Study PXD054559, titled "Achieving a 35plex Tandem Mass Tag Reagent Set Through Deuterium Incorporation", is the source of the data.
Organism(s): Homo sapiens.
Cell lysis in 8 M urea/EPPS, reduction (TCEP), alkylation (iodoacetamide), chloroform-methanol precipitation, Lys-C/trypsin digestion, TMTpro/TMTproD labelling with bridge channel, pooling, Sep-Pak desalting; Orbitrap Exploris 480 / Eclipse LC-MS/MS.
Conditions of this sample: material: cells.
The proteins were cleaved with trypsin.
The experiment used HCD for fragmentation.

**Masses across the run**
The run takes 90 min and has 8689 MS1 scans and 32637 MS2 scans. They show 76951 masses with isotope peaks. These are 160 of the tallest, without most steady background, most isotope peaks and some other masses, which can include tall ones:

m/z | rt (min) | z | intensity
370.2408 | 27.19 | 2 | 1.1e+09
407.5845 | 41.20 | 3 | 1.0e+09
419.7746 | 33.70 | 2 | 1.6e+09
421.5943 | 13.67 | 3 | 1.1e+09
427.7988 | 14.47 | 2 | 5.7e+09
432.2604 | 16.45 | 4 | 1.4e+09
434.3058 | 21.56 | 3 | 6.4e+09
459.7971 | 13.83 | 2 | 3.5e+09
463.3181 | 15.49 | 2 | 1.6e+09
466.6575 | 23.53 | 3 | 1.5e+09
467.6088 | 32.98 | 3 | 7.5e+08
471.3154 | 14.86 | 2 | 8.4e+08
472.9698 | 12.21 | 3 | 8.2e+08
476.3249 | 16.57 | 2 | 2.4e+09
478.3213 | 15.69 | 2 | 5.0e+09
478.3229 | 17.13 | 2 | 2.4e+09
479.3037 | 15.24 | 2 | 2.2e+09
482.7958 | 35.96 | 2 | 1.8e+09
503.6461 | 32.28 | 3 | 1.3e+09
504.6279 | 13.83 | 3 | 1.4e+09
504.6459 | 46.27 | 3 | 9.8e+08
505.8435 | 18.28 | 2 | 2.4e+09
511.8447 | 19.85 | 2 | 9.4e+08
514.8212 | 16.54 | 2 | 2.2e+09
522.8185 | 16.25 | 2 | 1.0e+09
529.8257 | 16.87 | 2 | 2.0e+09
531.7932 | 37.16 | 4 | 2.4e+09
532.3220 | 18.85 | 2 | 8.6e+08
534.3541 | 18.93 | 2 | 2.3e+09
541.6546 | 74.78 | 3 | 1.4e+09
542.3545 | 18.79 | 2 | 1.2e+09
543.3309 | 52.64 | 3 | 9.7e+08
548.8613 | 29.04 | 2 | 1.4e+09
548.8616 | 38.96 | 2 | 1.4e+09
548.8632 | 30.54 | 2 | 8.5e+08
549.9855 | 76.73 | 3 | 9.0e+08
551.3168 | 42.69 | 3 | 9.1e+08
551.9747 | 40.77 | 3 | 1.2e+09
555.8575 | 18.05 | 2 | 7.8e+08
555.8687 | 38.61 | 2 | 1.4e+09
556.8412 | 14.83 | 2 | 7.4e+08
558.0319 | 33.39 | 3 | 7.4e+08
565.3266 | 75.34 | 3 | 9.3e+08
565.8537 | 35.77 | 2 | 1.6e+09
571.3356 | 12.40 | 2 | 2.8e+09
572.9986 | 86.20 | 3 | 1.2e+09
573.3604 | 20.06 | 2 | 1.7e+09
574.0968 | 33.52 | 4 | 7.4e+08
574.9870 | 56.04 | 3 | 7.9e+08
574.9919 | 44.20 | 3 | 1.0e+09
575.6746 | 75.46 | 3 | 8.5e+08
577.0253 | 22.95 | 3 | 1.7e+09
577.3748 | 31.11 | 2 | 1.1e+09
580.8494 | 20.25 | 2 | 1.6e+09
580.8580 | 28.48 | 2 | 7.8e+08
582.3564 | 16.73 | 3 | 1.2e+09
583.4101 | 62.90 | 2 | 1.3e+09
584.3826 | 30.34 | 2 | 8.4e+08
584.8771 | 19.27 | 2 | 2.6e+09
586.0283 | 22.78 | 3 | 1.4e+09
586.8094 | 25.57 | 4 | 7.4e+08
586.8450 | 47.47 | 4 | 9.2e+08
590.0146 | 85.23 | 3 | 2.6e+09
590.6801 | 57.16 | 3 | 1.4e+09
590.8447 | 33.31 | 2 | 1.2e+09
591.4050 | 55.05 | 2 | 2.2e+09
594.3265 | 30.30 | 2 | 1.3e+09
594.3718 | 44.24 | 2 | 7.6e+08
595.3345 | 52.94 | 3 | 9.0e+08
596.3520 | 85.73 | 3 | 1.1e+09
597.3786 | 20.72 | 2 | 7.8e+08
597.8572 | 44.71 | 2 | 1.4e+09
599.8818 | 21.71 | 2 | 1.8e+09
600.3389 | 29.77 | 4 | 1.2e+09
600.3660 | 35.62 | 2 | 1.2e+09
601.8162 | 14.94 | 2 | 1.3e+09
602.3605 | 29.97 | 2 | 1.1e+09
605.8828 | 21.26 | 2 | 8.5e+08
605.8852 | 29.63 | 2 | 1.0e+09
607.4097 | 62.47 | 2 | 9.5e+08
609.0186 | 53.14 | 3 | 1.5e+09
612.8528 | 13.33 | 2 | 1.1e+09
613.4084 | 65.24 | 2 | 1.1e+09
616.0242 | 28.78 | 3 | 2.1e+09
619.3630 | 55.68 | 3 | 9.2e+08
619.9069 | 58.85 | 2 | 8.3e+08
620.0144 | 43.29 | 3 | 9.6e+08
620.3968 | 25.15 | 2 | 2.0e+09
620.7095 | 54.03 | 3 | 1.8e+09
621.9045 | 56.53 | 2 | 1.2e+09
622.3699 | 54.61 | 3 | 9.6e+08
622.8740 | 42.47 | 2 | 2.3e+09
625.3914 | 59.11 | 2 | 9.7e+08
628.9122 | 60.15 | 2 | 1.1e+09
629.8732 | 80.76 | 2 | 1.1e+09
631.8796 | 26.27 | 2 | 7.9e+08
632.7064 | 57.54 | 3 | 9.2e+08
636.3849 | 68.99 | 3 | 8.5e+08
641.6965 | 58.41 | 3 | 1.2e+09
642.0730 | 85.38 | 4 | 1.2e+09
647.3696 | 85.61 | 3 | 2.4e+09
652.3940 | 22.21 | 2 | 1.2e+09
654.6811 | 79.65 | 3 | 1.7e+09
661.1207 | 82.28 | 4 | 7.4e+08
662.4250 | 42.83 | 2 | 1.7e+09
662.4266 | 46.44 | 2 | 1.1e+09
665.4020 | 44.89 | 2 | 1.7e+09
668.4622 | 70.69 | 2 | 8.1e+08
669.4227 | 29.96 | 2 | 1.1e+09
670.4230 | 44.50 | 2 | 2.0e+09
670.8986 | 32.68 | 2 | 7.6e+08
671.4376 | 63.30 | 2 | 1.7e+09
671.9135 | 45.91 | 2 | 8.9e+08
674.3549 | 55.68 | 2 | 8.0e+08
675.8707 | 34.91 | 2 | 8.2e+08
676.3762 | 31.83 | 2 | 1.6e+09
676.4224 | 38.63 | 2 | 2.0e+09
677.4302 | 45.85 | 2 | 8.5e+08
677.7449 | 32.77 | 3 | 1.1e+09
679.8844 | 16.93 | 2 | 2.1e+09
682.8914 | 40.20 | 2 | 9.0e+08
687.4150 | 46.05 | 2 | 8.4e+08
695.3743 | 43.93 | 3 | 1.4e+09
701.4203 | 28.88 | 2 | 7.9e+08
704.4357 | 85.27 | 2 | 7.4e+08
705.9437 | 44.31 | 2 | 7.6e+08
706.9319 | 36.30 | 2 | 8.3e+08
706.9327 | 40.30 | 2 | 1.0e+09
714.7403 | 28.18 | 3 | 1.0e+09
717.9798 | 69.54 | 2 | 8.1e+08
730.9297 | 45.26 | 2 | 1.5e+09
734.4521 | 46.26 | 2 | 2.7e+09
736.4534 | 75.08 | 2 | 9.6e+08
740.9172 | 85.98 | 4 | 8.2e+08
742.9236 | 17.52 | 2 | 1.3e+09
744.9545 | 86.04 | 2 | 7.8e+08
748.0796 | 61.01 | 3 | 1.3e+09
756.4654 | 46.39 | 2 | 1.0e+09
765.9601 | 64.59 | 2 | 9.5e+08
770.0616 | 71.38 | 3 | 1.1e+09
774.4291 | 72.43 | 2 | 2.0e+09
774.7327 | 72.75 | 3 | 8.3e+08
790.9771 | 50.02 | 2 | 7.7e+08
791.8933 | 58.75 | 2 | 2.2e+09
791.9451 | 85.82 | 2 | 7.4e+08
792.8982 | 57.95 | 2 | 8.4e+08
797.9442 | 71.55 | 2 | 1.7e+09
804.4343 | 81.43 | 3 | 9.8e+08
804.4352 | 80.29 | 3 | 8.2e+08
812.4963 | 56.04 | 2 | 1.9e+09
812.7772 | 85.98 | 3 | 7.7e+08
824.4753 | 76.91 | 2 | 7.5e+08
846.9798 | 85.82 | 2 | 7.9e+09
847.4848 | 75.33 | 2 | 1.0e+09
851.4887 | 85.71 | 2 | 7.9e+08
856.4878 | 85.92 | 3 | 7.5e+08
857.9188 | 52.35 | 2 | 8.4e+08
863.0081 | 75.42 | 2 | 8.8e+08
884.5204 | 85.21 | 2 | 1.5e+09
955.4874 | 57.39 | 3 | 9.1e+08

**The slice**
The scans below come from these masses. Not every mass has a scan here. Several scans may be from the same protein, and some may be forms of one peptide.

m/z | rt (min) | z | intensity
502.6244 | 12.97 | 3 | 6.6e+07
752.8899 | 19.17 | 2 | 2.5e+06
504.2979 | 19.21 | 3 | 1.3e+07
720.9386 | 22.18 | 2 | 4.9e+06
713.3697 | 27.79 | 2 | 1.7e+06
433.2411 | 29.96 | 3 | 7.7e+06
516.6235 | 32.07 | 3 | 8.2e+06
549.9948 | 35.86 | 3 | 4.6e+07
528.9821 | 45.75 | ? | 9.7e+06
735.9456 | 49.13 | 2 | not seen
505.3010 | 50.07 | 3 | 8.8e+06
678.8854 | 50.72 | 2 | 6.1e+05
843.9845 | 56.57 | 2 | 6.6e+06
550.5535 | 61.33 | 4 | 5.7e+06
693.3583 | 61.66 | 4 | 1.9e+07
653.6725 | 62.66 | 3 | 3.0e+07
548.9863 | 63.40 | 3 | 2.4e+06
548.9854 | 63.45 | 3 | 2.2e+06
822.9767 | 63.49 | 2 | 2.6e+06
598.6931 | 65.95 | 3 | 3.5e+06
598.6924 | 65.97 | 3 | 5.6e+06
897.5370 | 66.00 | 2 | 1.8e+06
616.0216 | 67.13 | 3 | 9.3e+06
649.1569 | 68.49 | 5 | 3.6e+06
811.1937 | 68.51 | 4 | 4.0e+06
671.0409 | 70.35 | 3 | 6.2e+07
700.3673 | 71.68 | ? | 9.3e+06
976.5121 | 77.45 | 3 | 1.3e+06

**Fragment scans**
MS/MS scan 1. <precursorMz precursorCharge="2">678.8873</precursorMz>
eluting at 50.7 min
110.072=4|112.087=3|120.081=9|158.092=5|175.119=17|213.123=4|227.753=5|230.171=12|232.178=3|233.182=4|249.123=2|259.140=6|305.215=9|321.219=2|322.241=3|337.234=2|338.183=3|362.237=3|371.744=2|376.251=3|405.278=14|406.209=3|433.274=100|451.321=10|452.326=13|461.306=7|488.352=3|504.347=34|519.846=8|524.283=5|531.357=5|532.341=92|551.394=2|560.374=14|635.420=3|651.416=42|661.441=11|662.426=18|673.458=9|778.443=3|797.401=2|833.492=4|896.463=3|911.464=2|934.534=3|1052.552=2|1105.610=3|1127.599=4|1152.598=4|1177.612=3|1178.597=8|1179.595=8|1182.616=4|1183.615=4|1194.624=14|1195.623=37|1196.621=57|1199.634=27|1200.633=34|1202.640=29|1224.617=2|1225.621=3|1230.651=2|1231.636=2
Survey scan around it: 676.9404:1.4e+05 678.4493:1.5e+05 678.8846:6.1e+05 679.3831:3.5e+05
Peptide: (+304.21)-GVVLC(+57.02)TFTR
How sure: 0.90
Annotated peaks: immonium R-NH3 (112.087) | immonium F (120.081) | y1-NH3 (158.092) | y1 (175.119) | y2-NH3 (259.140) | tag ion (305.215) | b1 (362.237) | y3-NH3 (406.209) | b2 (461.306) | y4 (524.283) | b3 (560.374) | b4 (673.458) | y6 (797.401) | b5 (833.492) | y7 (896.463) | b6 (934.534)

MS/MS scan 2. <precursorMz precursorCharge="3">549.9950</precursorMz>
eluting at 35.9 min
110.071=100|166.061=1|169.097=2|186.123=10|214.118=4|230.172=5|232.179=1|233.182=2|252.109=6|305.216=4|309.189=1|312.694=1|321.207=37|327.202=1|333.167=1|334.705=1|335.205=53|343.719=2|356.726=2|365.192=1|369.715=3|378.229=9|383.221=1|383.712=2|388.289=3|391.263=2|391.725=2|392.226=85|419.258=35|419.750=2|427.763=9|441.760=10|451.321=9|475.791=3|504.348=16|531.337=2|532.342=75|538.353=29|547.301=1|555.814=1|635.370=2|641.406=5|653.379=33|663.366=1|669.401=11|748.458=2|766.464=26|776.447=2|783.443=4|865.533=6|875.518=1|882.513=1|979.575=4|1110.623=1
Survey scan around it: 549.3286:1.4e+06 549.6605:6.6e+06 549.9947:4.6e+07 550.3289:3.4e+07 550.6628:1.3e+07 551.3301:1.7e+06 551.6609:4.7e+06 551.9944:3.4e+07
Peptide: (+304.21)-NLHNVLDSK(+304.21)
How sure: 0.99
Annotated peaks: immonium H (110.071) | internal NV-CO (186.123) | internal NV (214.118) | internal HN (252.109) | tag ion (305.216) | internal NVL (327.202) | b3^2 (335.205) | internal LHN (365.192) | b4-H2O^2 (383.221) | b4-NH3^2 (383.712) | a1 (391.263) | b4^2 (392.226) | b1 (419.258) | b5^2 (441.760) | y1 (451.321) | a2 (504.348) | b2 (532.342) | y2 (538.353) | b7-NH3^2 (547.301) | b7^2 (555.814) | y3-H2O (635.370) | a3 (641.406) | y3 (653.379) | b3 (669.401) | y4-H2O (748.458) | y4 (766.464) | b4 (783.443) | y5 (865.533) | b5 (882.513) | y6 (979.575) | b7 (1110.623)

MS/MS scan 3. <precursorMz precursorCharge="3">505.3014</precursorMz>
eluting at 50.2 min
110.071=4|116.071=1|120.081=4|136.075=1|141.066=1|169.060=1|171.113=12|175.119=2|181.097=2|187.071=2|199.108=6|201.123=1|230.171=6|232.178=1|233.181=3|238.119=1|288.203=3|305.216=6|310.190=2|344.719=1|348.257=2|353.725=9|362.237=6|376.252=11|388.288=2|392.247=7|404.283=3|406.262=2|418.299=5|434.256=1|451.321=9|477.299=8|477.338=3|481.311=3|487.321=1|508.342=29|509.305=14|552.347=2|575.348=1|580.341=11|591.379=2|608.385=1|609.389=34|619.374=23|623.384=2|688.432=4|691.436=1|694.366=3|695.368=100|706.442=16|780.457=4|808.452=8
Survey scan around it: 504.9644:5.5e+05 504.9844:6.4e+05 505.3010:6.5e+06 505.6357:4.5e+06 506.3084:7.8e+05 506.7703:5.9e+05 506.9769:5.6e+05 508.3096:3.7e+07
Peptide: (+304.21)-GFADIPTGK(+304.21)
How sure: 0.99
Annotated peaks: immonium F (120.081) | internal PT-CO (171.113) | internal PT-H2O (181.097) | internal AD (187.071) | internal PT (199.108) | tag ion (305.216) | y4-H2O^2 (344.719) | y4^2 (353.725) | b1 (362.237) | y1 (451.321) | a2 (481.311) | y2 (508.342) | b2 (509.305) | a3 (552.347) | b3 (580.341) | y3-H2O (591.379) | y3 (609.389) | y4-H2O (688.432) | b4 (695.368) | y4 (706.442) | a5 (780.457) | b5 (808.452)

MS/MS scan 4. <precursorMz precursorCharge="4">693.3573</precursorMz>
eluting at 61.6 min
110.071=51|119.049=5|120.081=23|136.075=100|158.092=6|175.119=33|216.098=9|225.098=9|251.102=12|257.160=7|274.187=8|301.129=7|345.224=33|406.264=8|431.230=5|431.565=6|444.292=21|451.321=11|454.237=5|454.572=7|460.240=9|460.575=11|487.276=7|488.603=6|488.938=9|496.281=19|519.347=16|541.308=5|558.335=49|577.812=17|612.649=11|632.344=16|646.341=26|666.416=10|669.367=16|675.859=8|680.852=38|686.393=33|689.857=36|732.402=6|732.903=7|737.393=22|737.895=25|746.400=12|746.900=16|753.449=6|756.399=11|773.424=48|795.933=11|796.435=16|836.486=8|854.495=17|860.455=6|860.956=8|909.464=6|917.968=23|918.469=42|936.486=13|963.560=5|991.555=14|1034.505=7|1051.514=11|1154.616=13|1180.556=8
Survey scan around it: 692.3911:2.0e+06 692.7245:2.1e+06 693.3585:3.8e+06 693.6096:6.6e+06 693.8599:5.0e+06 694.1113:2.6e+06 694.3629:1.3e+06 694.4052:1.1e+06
Peptide: (+304.21)-TLFSTHYHSLVEDYSQNVAVR
How sure: 0.99
Annotated peaks: immonium H (110.071) | immonium F (120.081) | immonium Y (136.075) | y1-NH3 (158.092) | y1 (175.119) | internal SQ (216.098) | internal HS (225.098) | internal YS (251.102) | y2-NH3 (257.160) | y2 (274.187) | internal HY (301.129) | y3 (345.224) | b1 (406.264) | b8^3 (431.230) | b8^3 M+1 (431.565) | y4 (444.292) | b9^3 (460.240) | b9^3 M+1 (460.575) | b6-H2O^2 (487.276) | b6^2 (496.281) | b2 (519.347) | y5-NH3 (541.308) | y5 (558.335) | b7^2 (577.812) | b8^2 (646.341) | b3 (666.416) | y6-NH3 (669.367) | b9-H2O^2 (680.852) | y6 (686.393) | b9^2 (689.857) | b10-H2O^2 (737.393) | b10-H2O^2 M+1 (737.895) | b10^2 (746.400) | b10^2 M+1 (746.900) | b4 (753.449) | y7-NH3 (756.399) | y7 (773.424) | b11^2 (795.933) | b11^2 M+1 (796.435) | b5-H2O (836.486) | b5 (854.495) | b12^2 (860.455) | b12^2 M+1 (860.956) | b13^2 (917.968) | b13^2 M+1 (918.469) | y8 (936.486) | a6 (963.560) | b6 (991.555) | y9 (1051.514) | b7 (1154.616) | y10 (1180.556)

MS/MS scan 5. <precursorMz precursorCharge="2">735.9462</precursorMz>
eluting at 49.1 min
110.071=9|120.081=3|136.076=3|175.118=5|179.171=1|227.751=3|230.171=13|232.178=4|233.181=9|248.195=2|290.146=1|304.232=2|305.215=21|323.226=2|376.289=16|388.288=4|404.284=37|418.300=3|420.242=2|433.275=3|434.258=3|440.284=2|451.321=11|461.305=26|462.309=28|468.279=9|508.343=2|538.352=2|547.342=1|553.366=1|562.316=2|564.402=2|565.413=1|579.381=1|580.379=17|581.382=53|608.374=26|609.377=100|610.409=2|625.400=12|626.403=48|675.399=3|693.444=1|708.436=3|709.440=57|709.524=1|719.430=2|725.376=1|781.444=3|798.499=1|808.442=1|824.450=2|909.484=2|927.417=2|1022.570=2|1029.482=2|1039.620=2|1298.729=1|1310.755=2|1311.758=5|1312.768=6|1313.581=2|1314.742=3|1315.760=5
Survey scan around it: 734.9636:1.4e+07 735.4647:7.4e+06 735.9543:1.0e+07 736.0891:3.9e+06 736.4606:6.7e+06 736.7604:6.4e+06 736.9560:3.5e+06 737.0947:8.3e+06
Peptide: (+304.21)-QEIMTLK(+304.21)
How sure: 0.90
Annotated peaks: tag ion (305.215) | b1 (433.275) | y1 (451.321) | b2 (562.316) | y2 (564.402) | b3 (675.399)

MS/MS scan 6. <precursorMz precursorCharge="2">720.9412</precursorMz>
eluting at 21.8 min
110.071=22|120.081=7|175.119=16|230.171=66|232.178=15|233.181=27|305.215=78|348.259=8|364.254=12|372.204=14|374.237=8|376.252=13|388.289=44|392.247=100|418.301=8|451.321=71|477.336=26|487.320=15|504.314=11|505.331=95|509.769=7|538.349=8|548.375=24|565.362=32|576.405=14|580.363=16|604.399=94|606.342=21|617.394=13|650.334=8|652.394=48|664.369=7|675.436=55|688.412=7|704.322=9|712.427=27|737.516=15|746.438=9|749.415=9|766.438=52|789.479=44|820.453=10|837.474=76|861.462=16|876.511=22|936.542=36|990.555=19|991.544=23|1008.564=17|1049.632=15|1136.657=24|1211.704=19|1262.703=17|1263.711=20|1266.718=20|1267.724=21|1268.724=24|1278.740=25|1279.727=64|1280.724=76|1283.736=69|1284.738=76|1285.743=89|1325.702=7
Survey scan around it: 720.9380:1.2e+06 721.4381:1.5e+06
Peptide: (+304.21)-SIVANSNK(+304.21)
How sure: 0.99
Annotated peaks: tag ion (305.215) | a1 (364.254) | b1 (392.247) | y1 (451.321) | a2 (477.336) | b2-H2O (487.320) | b2 (505.331) | y2 (565.362) | a3 (576.405) | b3 (604.399) | y3 (652.394) | b4 (675.436) | prec-NH3^2 (712.427) | y4-NH3 (749.415) | y4 (766.438) | b5 (789.479) | y5-NH3 (820.453) | y5 (837.474) | b6 (876.511) | y6 (936.542) | b7 (990.555) | y7 (1049.632)

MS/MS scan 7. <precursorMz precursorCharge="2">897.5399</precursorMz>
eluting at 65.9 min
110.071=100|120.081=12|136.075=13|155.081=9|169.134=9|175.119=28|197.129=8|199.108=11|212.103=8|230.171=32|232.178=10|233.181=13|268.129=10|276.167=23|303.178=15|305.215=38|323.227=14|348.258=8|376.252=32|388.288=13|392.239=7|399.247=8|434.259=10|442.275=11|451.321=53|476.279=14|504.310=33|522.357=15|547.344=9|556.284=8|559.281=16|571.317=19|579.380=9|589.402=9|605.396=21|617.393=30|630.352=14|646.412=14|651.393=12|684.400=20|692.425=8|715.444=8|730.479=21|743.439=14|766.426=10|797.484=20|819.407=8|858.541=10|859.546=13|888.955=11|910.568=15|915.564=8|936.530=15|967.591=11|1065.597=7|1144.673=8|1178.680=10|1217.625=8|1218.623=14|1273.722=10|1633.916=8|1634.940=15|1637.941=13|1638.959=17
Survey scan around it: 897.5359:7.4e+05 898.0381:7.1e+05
Peptide: (+304.21)-AQLLQGLDEAK(+304.21)
How sure: 0.90
Annotated peaks: tag ion (305.215) | a1 (348.258) | b1 (376.252) | y1 (451.321) | b2 (504.310) | y2 (522.357) | a3 (589.402) | b3 (617.393) | y3 (651.393) | b4 (730.479) | y4 (766.426) | b5 (858.541) | b6 (915.564) | y6 (936.530) | y9-NH3 (1273.722)

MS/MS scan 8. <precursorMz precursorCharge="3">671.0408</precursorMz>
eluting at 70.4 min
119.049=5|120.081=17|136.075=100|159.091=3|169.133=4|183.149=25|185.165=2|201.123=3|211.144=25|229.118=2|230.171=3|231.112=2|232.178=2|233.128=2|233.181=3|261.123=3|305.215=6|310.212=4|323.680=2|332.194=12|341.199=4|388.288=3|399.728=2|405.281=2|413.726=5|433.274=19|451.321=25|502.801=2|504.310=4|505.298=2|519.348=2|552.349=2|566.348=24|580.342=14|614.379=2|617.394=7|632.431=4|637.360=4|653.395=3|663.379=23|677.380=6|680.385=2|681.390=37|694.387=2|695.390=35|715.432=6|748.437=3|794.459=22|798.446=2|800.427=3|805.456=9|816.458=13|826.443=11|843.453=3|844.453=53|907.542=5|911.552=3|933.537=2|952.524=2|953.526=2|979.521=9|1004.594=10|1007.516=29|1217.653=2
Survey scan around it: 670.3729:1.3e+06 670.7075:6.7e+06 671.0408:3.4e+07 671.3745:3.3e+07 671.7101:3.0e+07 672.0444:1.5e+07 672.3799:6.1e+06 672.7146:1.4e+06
Peptide: (+304.21)-QFTYYPLVEDK(+304.21)
How sure: 0.99
Annotated peaks: immonium F (120.081) | immonium Y (136.075) | internal PL-CO (183.149) | internal VE-CO (201.123) | internal PL (211.144) | internal VE (229.118) | internal YP-CO (233.128) | internal YP (261.123) | tag ion (305.215) | internal PLV (310.212) | a1 (405.281) | b1 (433.274) | y1 (451.321) | y6^2 (502.801) | a2 (552.349) | y2 (566.348) | b2 (580.342) | a3 (653.395) | b3-H2O (663.379) | y3-H2O (677.380) | b3 (681.390) | y3 (695.390) | y4 (794.459) | a4 (816.458) | b4-H2O (826.443) | b4 (844.453) | y5 (907.542) | a5 (979.521) | y6 (1004.594) | b5 (1007.516) | b7 (1217.653)

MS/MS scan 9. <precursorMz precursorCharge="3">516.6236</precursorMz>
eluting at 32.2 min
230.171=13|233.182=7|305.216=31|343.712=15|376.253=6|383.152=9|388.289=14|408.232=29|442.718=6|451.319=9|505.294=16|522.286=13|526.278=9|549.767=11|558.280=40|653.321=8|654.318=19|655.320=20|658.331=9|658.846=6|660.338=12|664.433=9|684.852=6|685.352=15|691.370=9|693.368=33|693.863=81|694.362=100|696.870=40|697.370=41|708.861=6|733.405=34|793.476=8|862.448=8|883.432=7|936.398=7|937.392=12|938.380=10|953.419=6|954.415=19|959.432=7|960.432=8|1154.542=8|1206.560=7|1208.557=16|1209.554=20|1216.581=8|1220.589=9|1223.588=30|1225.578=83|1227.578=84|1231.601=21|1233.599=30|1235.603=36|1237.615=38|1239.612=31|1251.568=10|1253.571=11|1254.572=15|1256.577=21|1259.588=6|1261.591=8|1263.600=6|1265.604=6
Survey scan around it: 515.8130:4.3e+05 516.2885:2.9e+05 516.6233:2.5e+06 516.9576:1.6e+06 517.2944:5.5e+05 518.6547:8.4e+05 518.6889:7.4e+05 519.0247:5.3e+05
Peptide: (+304.21)-AELDEVNK(+304.21) and a sodium ion in place of a proton (+21.982 Da), position not fixed by the fragments
How sure: 0.40
Annotated peaks: tag ion (305.216) | b1 (376.253) | y4^2 (408.232) | y1 (451.319) | b2 (505.294) | y6^2 (522.286) | y3 (664.433) | b4 (733.405)

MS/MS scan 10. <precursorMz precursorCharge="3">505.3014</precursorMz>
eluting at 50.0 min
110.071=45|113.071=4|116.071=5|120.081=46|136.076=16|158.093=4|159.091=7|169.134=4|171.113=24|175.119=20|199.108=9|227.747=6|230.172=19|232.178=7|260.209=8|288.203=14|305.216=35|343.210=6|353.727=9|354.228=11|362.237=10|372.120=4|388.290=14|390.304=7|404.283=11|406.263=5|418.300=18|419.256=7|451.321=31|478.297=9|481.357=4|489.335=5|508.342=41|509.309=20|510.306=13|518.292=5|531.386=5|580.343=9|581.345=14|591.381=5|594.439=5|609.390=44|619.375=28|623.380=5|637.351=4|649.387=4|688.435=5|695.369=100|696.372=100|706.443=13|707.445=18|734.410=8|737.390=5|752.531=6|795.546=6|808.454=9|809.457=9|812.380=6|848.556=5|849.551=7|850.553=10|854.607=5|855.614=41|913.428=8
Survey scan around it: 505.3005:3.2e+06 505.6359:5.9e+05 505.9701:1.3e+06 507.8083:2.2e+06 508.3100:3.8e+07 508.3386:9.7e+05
The same precursor as scan 3 and at about the same time. Shared peaks include scan 3's b3, b4, b5, y1, y2, y3, y4 and y4^2.
Peptide: (+304.21)-GFADIPTGK(+304.21)
How sure: 0.99
Annotated peaks: immonium F (120.081) | tag ion (305.216) | y4^2 (353.727) | b1 (362.237) | y1 (451.321) | y2 (508.342) | b2 (509.309) | b3 (580.343) | y3-H2O (591.381) | y3 (609.390) | y4-H2O (688.435) | b4 (695.369) | y4 (706.443) | b5 (808.454) | b5 M+1 (809.457)

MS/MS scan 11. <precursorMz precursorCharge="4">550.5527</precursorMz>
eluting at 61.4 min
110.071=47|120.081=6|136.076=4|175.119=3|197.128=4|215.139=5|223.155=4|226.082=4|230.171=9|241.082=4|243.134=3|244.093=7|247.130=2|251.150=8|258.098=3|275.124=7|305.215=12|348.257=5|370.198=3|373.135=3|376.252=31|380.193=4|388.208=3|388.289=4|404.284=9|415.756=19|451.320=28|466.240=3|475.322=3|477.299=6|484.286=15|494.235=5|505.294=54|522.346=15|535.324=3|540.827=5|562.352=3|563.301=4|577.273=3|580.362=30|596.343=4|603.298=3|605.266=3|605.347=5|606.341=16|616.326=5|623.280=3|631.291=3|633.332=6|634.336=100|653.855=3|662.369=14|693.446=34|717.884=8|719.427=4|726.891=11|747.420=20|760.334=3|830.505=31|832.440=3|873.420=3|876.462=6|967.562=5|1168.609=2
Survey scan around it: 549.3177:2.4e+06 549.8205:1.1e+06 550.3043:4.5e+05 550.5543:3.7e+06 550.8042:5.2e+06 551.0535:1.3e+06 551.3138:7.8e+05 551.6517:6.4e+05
Peptide: (+304.21)-AEELENELHHLEK(+304.21)
How sure: 0.99
Annotated peaks: immonium H (110.071) | internal EL-CO (215.139) | internal LH-CO (223.155) | internal EN-H2O (226.082) | internal EL (243.134) | internal EN (244.093) | internal HH-CO (247.130) | internal LH (251.150) | internal HH (275.124) | tag ion (305.215) | a1 (348.257) | internal ENE (373.135) | b1 (376.252) | internal ELH (380.193) | internal LHH (388.208) | y4^2 (415.756) | y1 (451.320) | a2 (477.299) | y5^2 (484.286) | internal NELH (494.235) | b2 (505.294) | y6^2 (540.827) | y2-H2O (562.352) | y2 (580.362) | y7-H2O^2 (596.343) | y7^2 (605.347) | a3 (606.341) | b3-H2O (616.326) | b3 (634.336) | y8-NH3^2 (653.855) | y8^2 (662.369) | y3 (693.446) | y9-H2O^2 (717.884) | a4 (719.427) | y9^2 (726.891) | b4 (747.420) | y4 (830.505) | b5 (876.462) | y5 (967.562)

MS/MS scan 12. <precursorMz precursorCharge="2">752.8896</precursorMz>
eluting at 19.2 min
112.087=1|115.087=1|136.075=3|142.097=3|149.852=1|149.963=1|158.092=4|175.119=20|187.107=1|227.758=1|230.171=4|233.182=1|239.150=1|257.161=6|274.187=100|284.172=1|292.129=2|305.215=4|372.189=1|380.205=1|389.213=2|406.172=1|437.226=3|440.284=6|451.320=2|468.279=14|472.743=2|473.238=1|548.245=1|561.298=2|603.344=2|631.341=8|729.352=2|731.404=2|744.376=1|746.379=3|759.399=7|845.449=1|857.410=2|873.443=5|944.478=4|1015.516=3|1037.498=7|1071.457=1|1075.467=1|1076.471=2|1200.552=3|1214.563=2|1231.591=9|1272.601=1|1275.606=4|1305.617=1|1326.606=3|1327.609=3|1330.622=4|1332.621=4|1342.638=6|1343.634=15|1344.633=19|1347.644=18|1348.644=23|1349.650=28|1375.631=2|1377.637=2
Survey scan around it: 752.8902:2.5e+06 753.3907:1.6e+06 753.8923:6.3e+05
Peptide: (+304.21)-YYQNAATDVR
How sure: 0.99
Annotated peaks: immonium R-NH3 (112.087) | immonium Y (136.075) | y1-NH3 (158.092) | y1 (175.119) | y2-NH3 (257.161) | y2 (274.187) | internal YQ (292.129) | tag ion (305.215) | y3-NH3 (372.189) | y3 (389.213) | internal YQN (406.172) | a1 (440.284) | b1 (468.279) | y4-NH3 (473.238) | y5 (561.298) | a2 (603.344) | b2 (631.341) | y7-NH3 (729.352) | a3 (731.404) | prec-NH3^2 (744.376) | y7 (746.379) | b3 (759.399) | a4 (845.449) | y8-NH3 (857.410) | b4 (873.443) | b5 (944.478) | b6 (1015.516) | y9 (1037.498) | b8-NH3 (1214.563) | b8 (1231.591)

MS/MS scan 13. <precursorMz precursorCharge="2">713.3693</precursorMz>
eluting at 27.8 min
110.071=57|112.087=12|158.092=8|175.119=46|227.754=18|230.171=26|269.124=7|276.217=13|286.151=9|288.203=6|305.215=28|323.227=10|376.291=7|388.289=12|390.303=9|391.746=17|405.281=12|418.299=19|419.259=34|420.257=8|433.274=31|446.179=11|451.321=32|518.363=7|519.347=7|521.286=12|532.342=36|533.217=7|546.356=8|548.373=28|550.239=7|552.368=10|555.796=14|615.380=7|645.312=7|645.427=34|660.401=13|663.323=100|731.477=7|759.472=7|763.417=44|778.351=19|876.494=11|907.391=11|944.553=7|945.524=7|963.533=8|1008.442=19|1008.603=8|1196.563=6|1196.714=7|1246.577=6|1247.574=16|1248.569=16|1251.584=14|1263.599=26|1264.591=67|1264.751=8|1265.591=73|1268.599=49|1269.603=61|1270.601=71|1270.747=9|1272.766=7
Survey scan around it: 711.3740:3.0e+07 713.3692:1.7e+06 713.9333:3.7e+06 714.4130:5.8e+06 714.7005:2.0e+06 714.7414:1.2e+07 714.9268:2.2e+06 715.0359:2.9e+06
Peptide: (+304.21)-LTEDLSC(+57.02)QR
How sure: 0.99
Annotated peaks: immonium R-NH3 (112.087) | y1-NH3 (158.092) | y1 (175.119) | y2-NH3 (286.151) | tag ion (305.215) | a1 (390.303) | b1 (418.299) | y3-NH3 (446.179) | b2 (519.347) | y4-NH3 (533.217) | y4 (550.239) | y5-H2O (645.312) | y5 (663.323) | b4 (763.417) | y6 (778.351) | b5 (876.494) | y7 (907.391) | b6-H2O (945.524) | b6 (963.533) | y8 (1008.442)

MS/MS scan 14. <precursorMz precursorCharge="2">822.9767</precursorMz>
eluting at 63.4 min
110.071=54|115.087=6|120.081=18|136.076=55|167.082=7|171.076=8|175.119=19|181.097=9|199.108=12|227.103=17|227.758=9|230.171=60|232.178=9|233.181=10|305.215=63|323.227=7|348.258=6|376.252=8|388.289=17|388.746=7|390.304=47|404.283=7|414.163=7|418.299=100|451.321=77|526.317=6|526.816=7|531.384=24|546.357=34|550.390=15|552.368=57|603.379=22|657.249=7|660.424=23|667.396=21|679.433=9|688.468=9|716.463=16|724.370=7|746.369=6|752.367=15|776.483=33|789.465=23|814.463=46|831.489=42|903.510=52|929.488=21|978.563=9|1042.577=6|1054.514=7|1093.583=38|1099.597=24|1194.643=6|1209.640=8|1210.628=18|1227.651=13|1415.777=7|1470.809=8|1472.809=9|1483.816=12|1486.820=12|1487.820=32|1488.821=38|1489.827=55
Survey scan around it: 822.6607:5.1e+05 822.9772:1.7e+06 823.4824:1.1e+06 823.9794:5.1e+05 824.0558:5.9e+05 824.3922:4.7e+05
Peptide: (+304.21)-IQGLDFDTK(+304.21)
How sure: 0.99
Annotated peaks: immonium F (120.081) | tag ion (305.215) | a1 (390.304) | b1 (418.299) | y1 (451.321) | b2 (546.357) | y2 (552.368) | b3 (603.379) | y3 (667.396) | a4 (688.468) | b4 (716.463) | y4 (814.463) | b5 (831.489) | y5 (929.488) | b6 (978.563) | y6 (1042.577) | b7 (1093.583) | y7 (1099.597) | b8 (1194.643) | y8-H2O (1209.640) | y8-NH3 (1210.628) | y8 (1227.651)
Probably mixed in: (+304.21)-IIEENITSAAPSNDQDGEYC(+57.02)PEVK(+304.21), charge 4, m/z 822.66; its peaks: b2 (531.384) | y2 (550.390) | b3 (660.424) | y3 (679.433) | y4 (776.483) | b4 (789.465) | b5 (903.510)

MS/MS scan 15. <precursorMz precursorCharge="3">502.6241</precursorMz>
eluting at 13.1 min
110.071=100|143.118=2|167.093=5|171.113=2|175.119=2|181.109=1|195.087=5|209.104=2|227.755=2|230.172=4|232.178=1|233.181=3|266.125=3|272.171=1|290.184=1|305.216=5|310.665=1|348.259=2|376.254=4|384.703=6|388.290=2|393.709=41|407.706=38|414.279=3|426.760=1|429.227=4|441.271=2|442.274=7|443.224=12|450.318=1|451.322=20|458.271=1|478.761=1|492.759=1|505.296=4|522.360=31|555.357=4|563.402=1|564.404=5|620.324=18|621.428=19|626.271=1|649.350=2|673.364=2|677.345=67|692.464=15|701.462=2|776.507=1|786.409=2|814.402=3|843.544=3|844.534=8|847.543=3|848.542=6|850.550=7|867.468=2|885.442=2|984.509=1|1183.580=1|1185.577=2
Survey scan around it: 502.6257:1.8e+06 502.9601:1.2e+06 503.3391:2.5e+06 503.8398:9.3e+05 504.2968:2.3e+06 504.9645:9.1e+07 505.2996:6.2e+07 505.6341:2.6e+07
Peptide: (+304.21)-AEDGHAVAK(+304.21)
How sure: 0.99
Annotated peaks: immonium H (110.071) | internal AV-CO (143.118) | internal GH-CO (167.093) | internal AV (171.113) | internal HA-CO (181.109) | internal GH (195.087) | internal HA (209.104) | internal GHA (266.125) | tag ion (305.216) | a1 (348.259) | b1 (376.254) | b5^2 (407.706) | b6^2 (443.224) | y1 (451.322) | b7^2 (492.759) | b2 (505.296) | y2 (522.360) | b3 (620.324) | y3 (621.428) | a4 (649.350) | b4 (677.345) | y4 (692.464) | a5 (786.409) | b5 (814.402) | b6 (885.442) | b7 (984.509)

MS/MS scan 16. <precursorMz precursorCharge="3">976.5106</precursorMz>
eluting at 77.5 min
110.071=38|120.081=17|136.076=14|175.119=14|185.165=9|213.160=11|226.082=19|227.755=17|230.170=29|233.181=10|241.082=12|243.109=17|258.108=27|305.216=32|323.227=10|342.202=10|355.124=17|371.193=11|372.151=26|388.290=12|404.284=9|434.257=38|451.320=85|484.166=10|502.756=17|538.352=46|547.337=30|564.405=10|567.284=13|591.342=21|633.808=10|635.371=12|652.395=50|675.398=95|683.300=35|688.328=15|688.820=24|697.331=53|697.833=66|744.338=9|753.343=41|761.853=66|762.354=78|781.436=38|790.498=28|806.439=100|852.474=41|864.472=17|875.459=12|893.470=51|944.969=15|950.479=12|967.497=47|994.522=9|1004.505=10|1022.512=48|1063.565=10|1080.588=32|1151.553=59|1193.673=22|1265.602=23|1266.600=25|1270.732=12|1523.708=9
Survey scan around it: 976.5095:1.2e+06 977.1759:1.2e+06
Peptide: (+304.21)-ELQMSEENQELVILDAENSK(+304.21)
How sure: 0.99
Annotated peaks: internal LV-CO (185.165) | internal LV (213.160) | internal NQ (243.109) | internal QE (258.108) | tag ion (305.216) | internal ELV (342.202) | internal QEL (371.193) | internal ENQ (372.151) | b1 (434.257) | y1 (451.320) | y2 (538.352) | b2 (547.337) | y3-NH3 (635.371) | y3 (652.395) | b3 (675.398) | y4 (781.436) | b4 (806.439) | y5 (852.474) | b5-H2O (875.459) | b5 (893.470) | y6-NH3 (950.479) | y6 (967.497) | a6 (994.522) | b6-H2O (1004.505) | b6 (1022.512) | y7-NH3 (1063.565) | y7 (1080.588) | b7 (1151.553) | y8 (1193.673) | b8 (1265.602) | b8 M+1 (1266.600)

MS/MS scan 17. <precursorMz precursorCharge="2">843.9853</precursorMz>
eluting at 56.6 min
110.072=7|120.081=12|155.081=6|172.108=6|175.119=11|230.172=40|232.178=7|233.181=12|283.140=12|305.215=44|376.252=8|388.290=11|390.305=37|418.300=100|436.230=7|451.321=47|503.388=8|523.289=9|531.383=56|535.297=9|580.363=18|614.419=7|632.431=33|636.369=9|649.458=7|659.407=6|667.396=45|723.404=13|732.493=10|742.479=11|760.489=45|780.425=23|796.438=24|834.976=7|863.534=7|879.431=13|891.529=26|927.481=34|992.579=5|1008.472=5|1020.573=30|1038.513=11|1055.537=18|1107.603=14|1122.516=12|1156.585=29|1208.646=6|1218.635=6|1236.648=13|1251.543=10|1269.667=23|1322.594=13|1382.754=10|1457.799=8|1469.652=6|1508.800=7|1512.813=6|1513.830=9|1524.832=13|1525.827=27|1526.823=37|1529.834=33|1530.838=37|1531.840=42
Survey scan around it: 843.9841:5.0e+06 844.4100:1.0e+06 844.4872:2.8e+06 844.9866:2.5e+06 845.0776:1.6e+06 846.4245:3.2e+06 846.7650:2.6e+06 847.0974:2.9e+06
Peptide: (+304.21)-LLTQMESEK(+304.21)
How sure: 0.99
Annotated peaks: tag ion (305.215) | a1 (390.305) | b1 (418.300) | y1 (451.321) | a2 (503.388) | b2 (531.383) | y2 (580.363) | b3-H2O (614.419) | b3 (632.431) | y3 (667.396) | a4 (732.493) | b4-H2O (742.479) | b4 (760.489) | y4 (796.438) | prec-H2O^2 (834.976) | a5 (863.534) | b5 (891.529) | y5 (927.481) | a6 (992.579) | b6 (1020.573) | y6-NH3 (1038.513) | y6 (1055.537) | b7 (1107.603) | y7 (1156.585) | a8 (1208.646) | b8-H2O (1218.635) | b8 (1236.648) | y8 (1269.667)

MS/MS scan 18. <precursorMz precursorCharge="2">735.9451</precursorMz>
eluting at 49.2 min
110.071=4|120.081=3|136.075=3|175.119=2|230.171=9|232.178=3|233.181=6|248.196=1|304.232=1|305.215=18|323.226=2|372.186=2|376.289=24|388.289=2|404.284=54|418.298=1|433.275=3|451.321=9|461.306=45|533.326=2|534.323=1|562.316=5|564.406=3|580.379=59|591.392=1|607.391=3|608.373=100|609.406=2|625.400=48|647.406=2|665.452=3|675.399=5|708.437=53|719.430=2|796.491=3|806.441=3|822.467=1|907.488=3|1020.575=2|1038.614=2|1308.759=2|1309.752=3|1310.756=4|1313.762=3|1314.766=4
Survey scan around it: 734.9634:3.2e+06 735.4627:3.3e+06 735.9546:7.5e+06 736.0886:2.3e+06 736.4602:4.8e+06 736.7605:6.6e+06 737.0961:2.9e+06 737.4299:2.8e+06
The same precursor as scan 5 and at about the same time. Recurring here: scan 5's b1, b2, b3, y1 and y2.
Peptide: (+304.21)-QEIMTLK(+304.21)
How sure: 0.90
Annotated peaks: tag ion (305.215) | b1 (433.275) | y1 (451.321) | a2 (534.323) | b2 (562.316) | y2 (564.406) | a3 (647.406) | y3 (665.452) | b3 (675.399) | y4 (796.491) | b4 (806.441) | b5 (907.488) | b6 (1020.575) | y6 (1038.614)

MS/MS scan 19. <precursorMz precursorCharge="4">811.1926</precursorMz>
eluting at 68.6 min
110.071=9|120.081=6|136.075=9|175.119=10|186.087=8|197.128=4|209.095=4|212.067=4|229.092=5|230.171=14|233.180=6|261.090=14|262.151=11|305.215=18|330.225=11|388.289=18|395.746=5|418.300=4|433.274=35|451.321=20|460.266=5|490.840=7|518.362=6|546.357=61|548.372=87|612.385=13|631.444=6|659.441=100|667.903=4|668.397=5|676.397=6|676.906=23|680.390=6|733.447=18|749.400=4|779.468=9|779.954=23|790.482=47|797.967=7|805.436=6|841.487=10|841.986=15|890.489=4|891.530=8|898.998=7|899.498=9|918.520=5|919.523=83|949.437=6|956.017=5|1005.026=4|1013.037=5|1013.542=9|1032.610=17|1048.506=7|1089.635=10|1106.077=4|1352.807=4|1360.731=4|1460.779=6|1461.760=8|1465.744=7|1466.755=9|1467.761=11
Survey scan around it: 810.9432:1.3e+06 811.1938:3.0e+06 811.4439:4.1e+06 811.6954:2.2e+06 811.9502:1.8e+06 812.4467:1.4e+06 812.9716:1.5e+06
Peptide: (+304.21)-QLLMELGQNNDSEIEENK(+304.21)PK(+304.21)
How sure: 0.99
Annotated peaks: internal GQ (186.087) | internal NN (229.092) | internal ME (261.090) | tag ion (305.215) | b1 (433.274) | y1 (451.321) | y3^2 (490.840) | a2 (518.362) | b2 (546.357) | y2 (548.372) | y5^2 (612.385) | a3 (631.444) | b3 (659.441) | y6-H2O^2 (667.903) | y6-NH3^2 (668.397) | internal ENK(+304.21) (676.397) | y6^2 (676.906) | y7^2 (733.447) | b4 (790.482) | y8^2 (797.967) | internal EENK(+304.21) (805.436) | y9^2 (841.487) | y9^2 M+1 (841.986) | y10-NH3^2 (890.489) | a5 (891.530) | y10^2 (898.998) | y10^2 M+1 (899.498) | b5 (919.523) | y11^2 (956.017) | y12^2 (1013.037) | y12^2 M+1 (1013.542) | b6 (1032.610) | b7 (1089.635) | y6 (1352.807)

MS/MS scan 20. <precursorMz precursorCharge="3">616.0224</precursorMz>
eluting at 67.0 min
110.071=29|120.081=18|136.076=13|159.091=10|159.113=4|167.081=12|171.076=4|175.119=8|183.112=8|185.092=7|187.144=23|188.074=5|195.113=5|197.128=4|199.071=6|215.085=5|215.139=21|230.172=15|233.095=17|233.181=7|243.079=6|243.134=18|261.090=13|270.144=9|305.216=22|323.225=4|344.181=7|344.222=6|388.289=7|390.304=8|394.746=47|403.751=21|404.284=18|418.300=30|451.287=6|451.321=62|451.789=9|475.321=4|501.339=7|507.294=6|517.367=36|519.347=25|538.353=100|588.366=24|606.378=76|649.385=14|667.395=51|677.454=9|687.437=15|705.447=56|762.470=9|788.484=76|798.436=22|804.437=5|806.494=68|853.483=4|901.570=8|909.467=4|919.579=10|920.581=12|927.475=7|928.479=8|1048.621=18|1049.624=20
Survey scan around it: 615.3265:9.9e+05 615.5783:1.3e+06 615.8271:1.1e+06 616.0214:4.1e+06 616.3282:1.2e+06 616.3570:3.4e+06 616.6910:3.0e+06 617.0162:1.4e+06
Peptide: (+304.21)-LTSVTLEMESK(+304.21)
How sure: 0.99
Annotated peaks: internal TL-CO (187.144) | internal TL-H2O (197.128) | internal TL (215.139) | internal EM-CO (233.095) | internal EM-H2O (243.079) | internal LE (243.134) | internal EM (261.090) | tag ion (305.216) | internal TLE (344.181) | a1 (390.304) | b1 (418.300) | y1 (451.321) | b2-H2O (501.339) | b2 (519.347) | y2 (538.353) | b3-H2O (588.366) | b3 (606.378) | y3-H2O (649.385) | y3 (667.395) | a4 (677.454) | b4-H2O (687.437) | b4 (705.447) | b5-H2O (788.484) | y4 (798.436) | b5 (806.494) | b6-H2O (901.570) | y5-H2O (909.467) | b6 (919.579) | y5 (927.475) | y5 M+1 (928.479) | b7 (1048.621) | b7 M+1 (1049.624)

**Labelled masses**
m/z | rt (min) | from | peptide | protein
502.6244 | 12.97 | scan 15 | (+304.21)-AEDGHAVAK(+304.21) | LMNB2
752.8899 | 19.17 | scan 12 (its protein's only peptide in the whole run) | (+304.21)-YYQNAATDVR | ZUP1 (rests on one peptide)
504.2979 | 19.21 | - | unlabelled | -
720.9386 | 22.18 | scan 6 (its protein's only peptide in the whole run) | (+304.21)-SIVANSNK(+304.21) | WASHC5 (rests on one peptide)
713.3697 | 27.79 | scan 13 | (+304.21)-LTEDLSC(+57.02)QR | CENPF
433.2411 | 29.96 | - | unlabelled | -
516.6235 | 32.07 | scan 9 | (+304.21)-AELDEVNK(+304.21) with a sodium ion in place of a proton (+21.982 Da); the site is not settled (only a guess) | LMNB2, if the peptide is right
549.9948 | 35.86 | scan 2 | (+304.21)-NLHNVLDSK(+304.21) | CENPF
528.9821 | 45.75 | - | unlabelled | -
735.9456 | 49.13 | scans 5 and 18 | (+304.21)-QEIMTLK(+304.21) | CENPF
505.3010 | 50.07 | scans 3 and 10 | (+304.21)-GFADIPTGK(+304.21) | CENPF
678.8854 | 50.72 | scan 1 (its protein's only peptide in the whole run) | (+304.21)-GVVLC(+57.02)TFTR | MRPS12 (rests on one peptide)
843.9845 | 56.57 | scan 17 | (+304.21)-LLTQMESEK(+304.21) | CENPF
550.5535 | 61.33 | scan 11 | (+304.21)-AEELENELHHLEK(+304.21) | CCDC88A
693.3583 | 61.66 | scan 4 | (+304.21)-TLFSTHYHSLVEDYSQNVAVR | MSH6
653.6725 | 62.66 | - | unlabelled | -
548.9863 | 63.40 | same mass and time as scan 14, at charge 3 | (+304.21)-IQGLDFDTK(+304.21) | CCDC88A
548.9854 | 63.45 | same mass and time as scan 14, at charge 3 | (+304.21)-IQGLDFDTK(+304.21) | CCDC88A
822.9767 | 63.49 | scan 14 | (+304.21)-IQGLDFDTK(+304.21) | CCDC88A
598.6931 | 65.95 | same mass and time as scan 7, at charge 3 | (+304.21)-AQLLQGLDEAK(+304.21) | CENPF
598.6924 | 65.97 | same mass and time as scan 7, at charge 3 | (+304.21)-AQLLQGLDEAK(+304.21) | CENPF
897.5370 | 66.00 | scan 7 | (+304.21)-AQLLQGLDEAK(+304.21) | CENPF
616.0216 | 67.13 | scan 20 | (+304.21)-LTSVTLEMESK(+304.21) | CENPF
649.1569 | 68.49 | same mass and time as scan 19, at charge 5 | (+304.21)-QLLMELGQNNDSEIEENK(+304.21)PK(+304.21) | PPIP5K2
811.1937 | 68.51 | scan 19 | (+304.21)-QLLMELGQNNDSEIEENK(+304.21)PK(+304.21) | PPIP5K2
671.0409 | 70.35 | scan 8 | (+304.21)-QFTYYPLVEDK(+304.21) | NFKB2
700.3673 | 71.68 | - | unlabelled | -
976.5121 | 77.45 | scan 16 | (+304.21)-ELQMSEENQELVILDAENSK(+304.21) | CENPF

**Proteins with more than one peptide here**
- Scans 2, 3, 5, 7, 10, 13, 16, 17, 18 and 20: 8 peptides of Centromere protein F (CENPF, P49454). These scans cover residues 367-375, 629-637, 681-689, 1130-1136, 1613-1623, 2162-2181, 2483-2493 and 2988-2996 of its 3114 residues.
- Scans 11 and 14: 2 peptides of Girdin (CCDC88A, Q3V6T2). These scans cover residues 145-153 and 627-639 of its 1871 residues.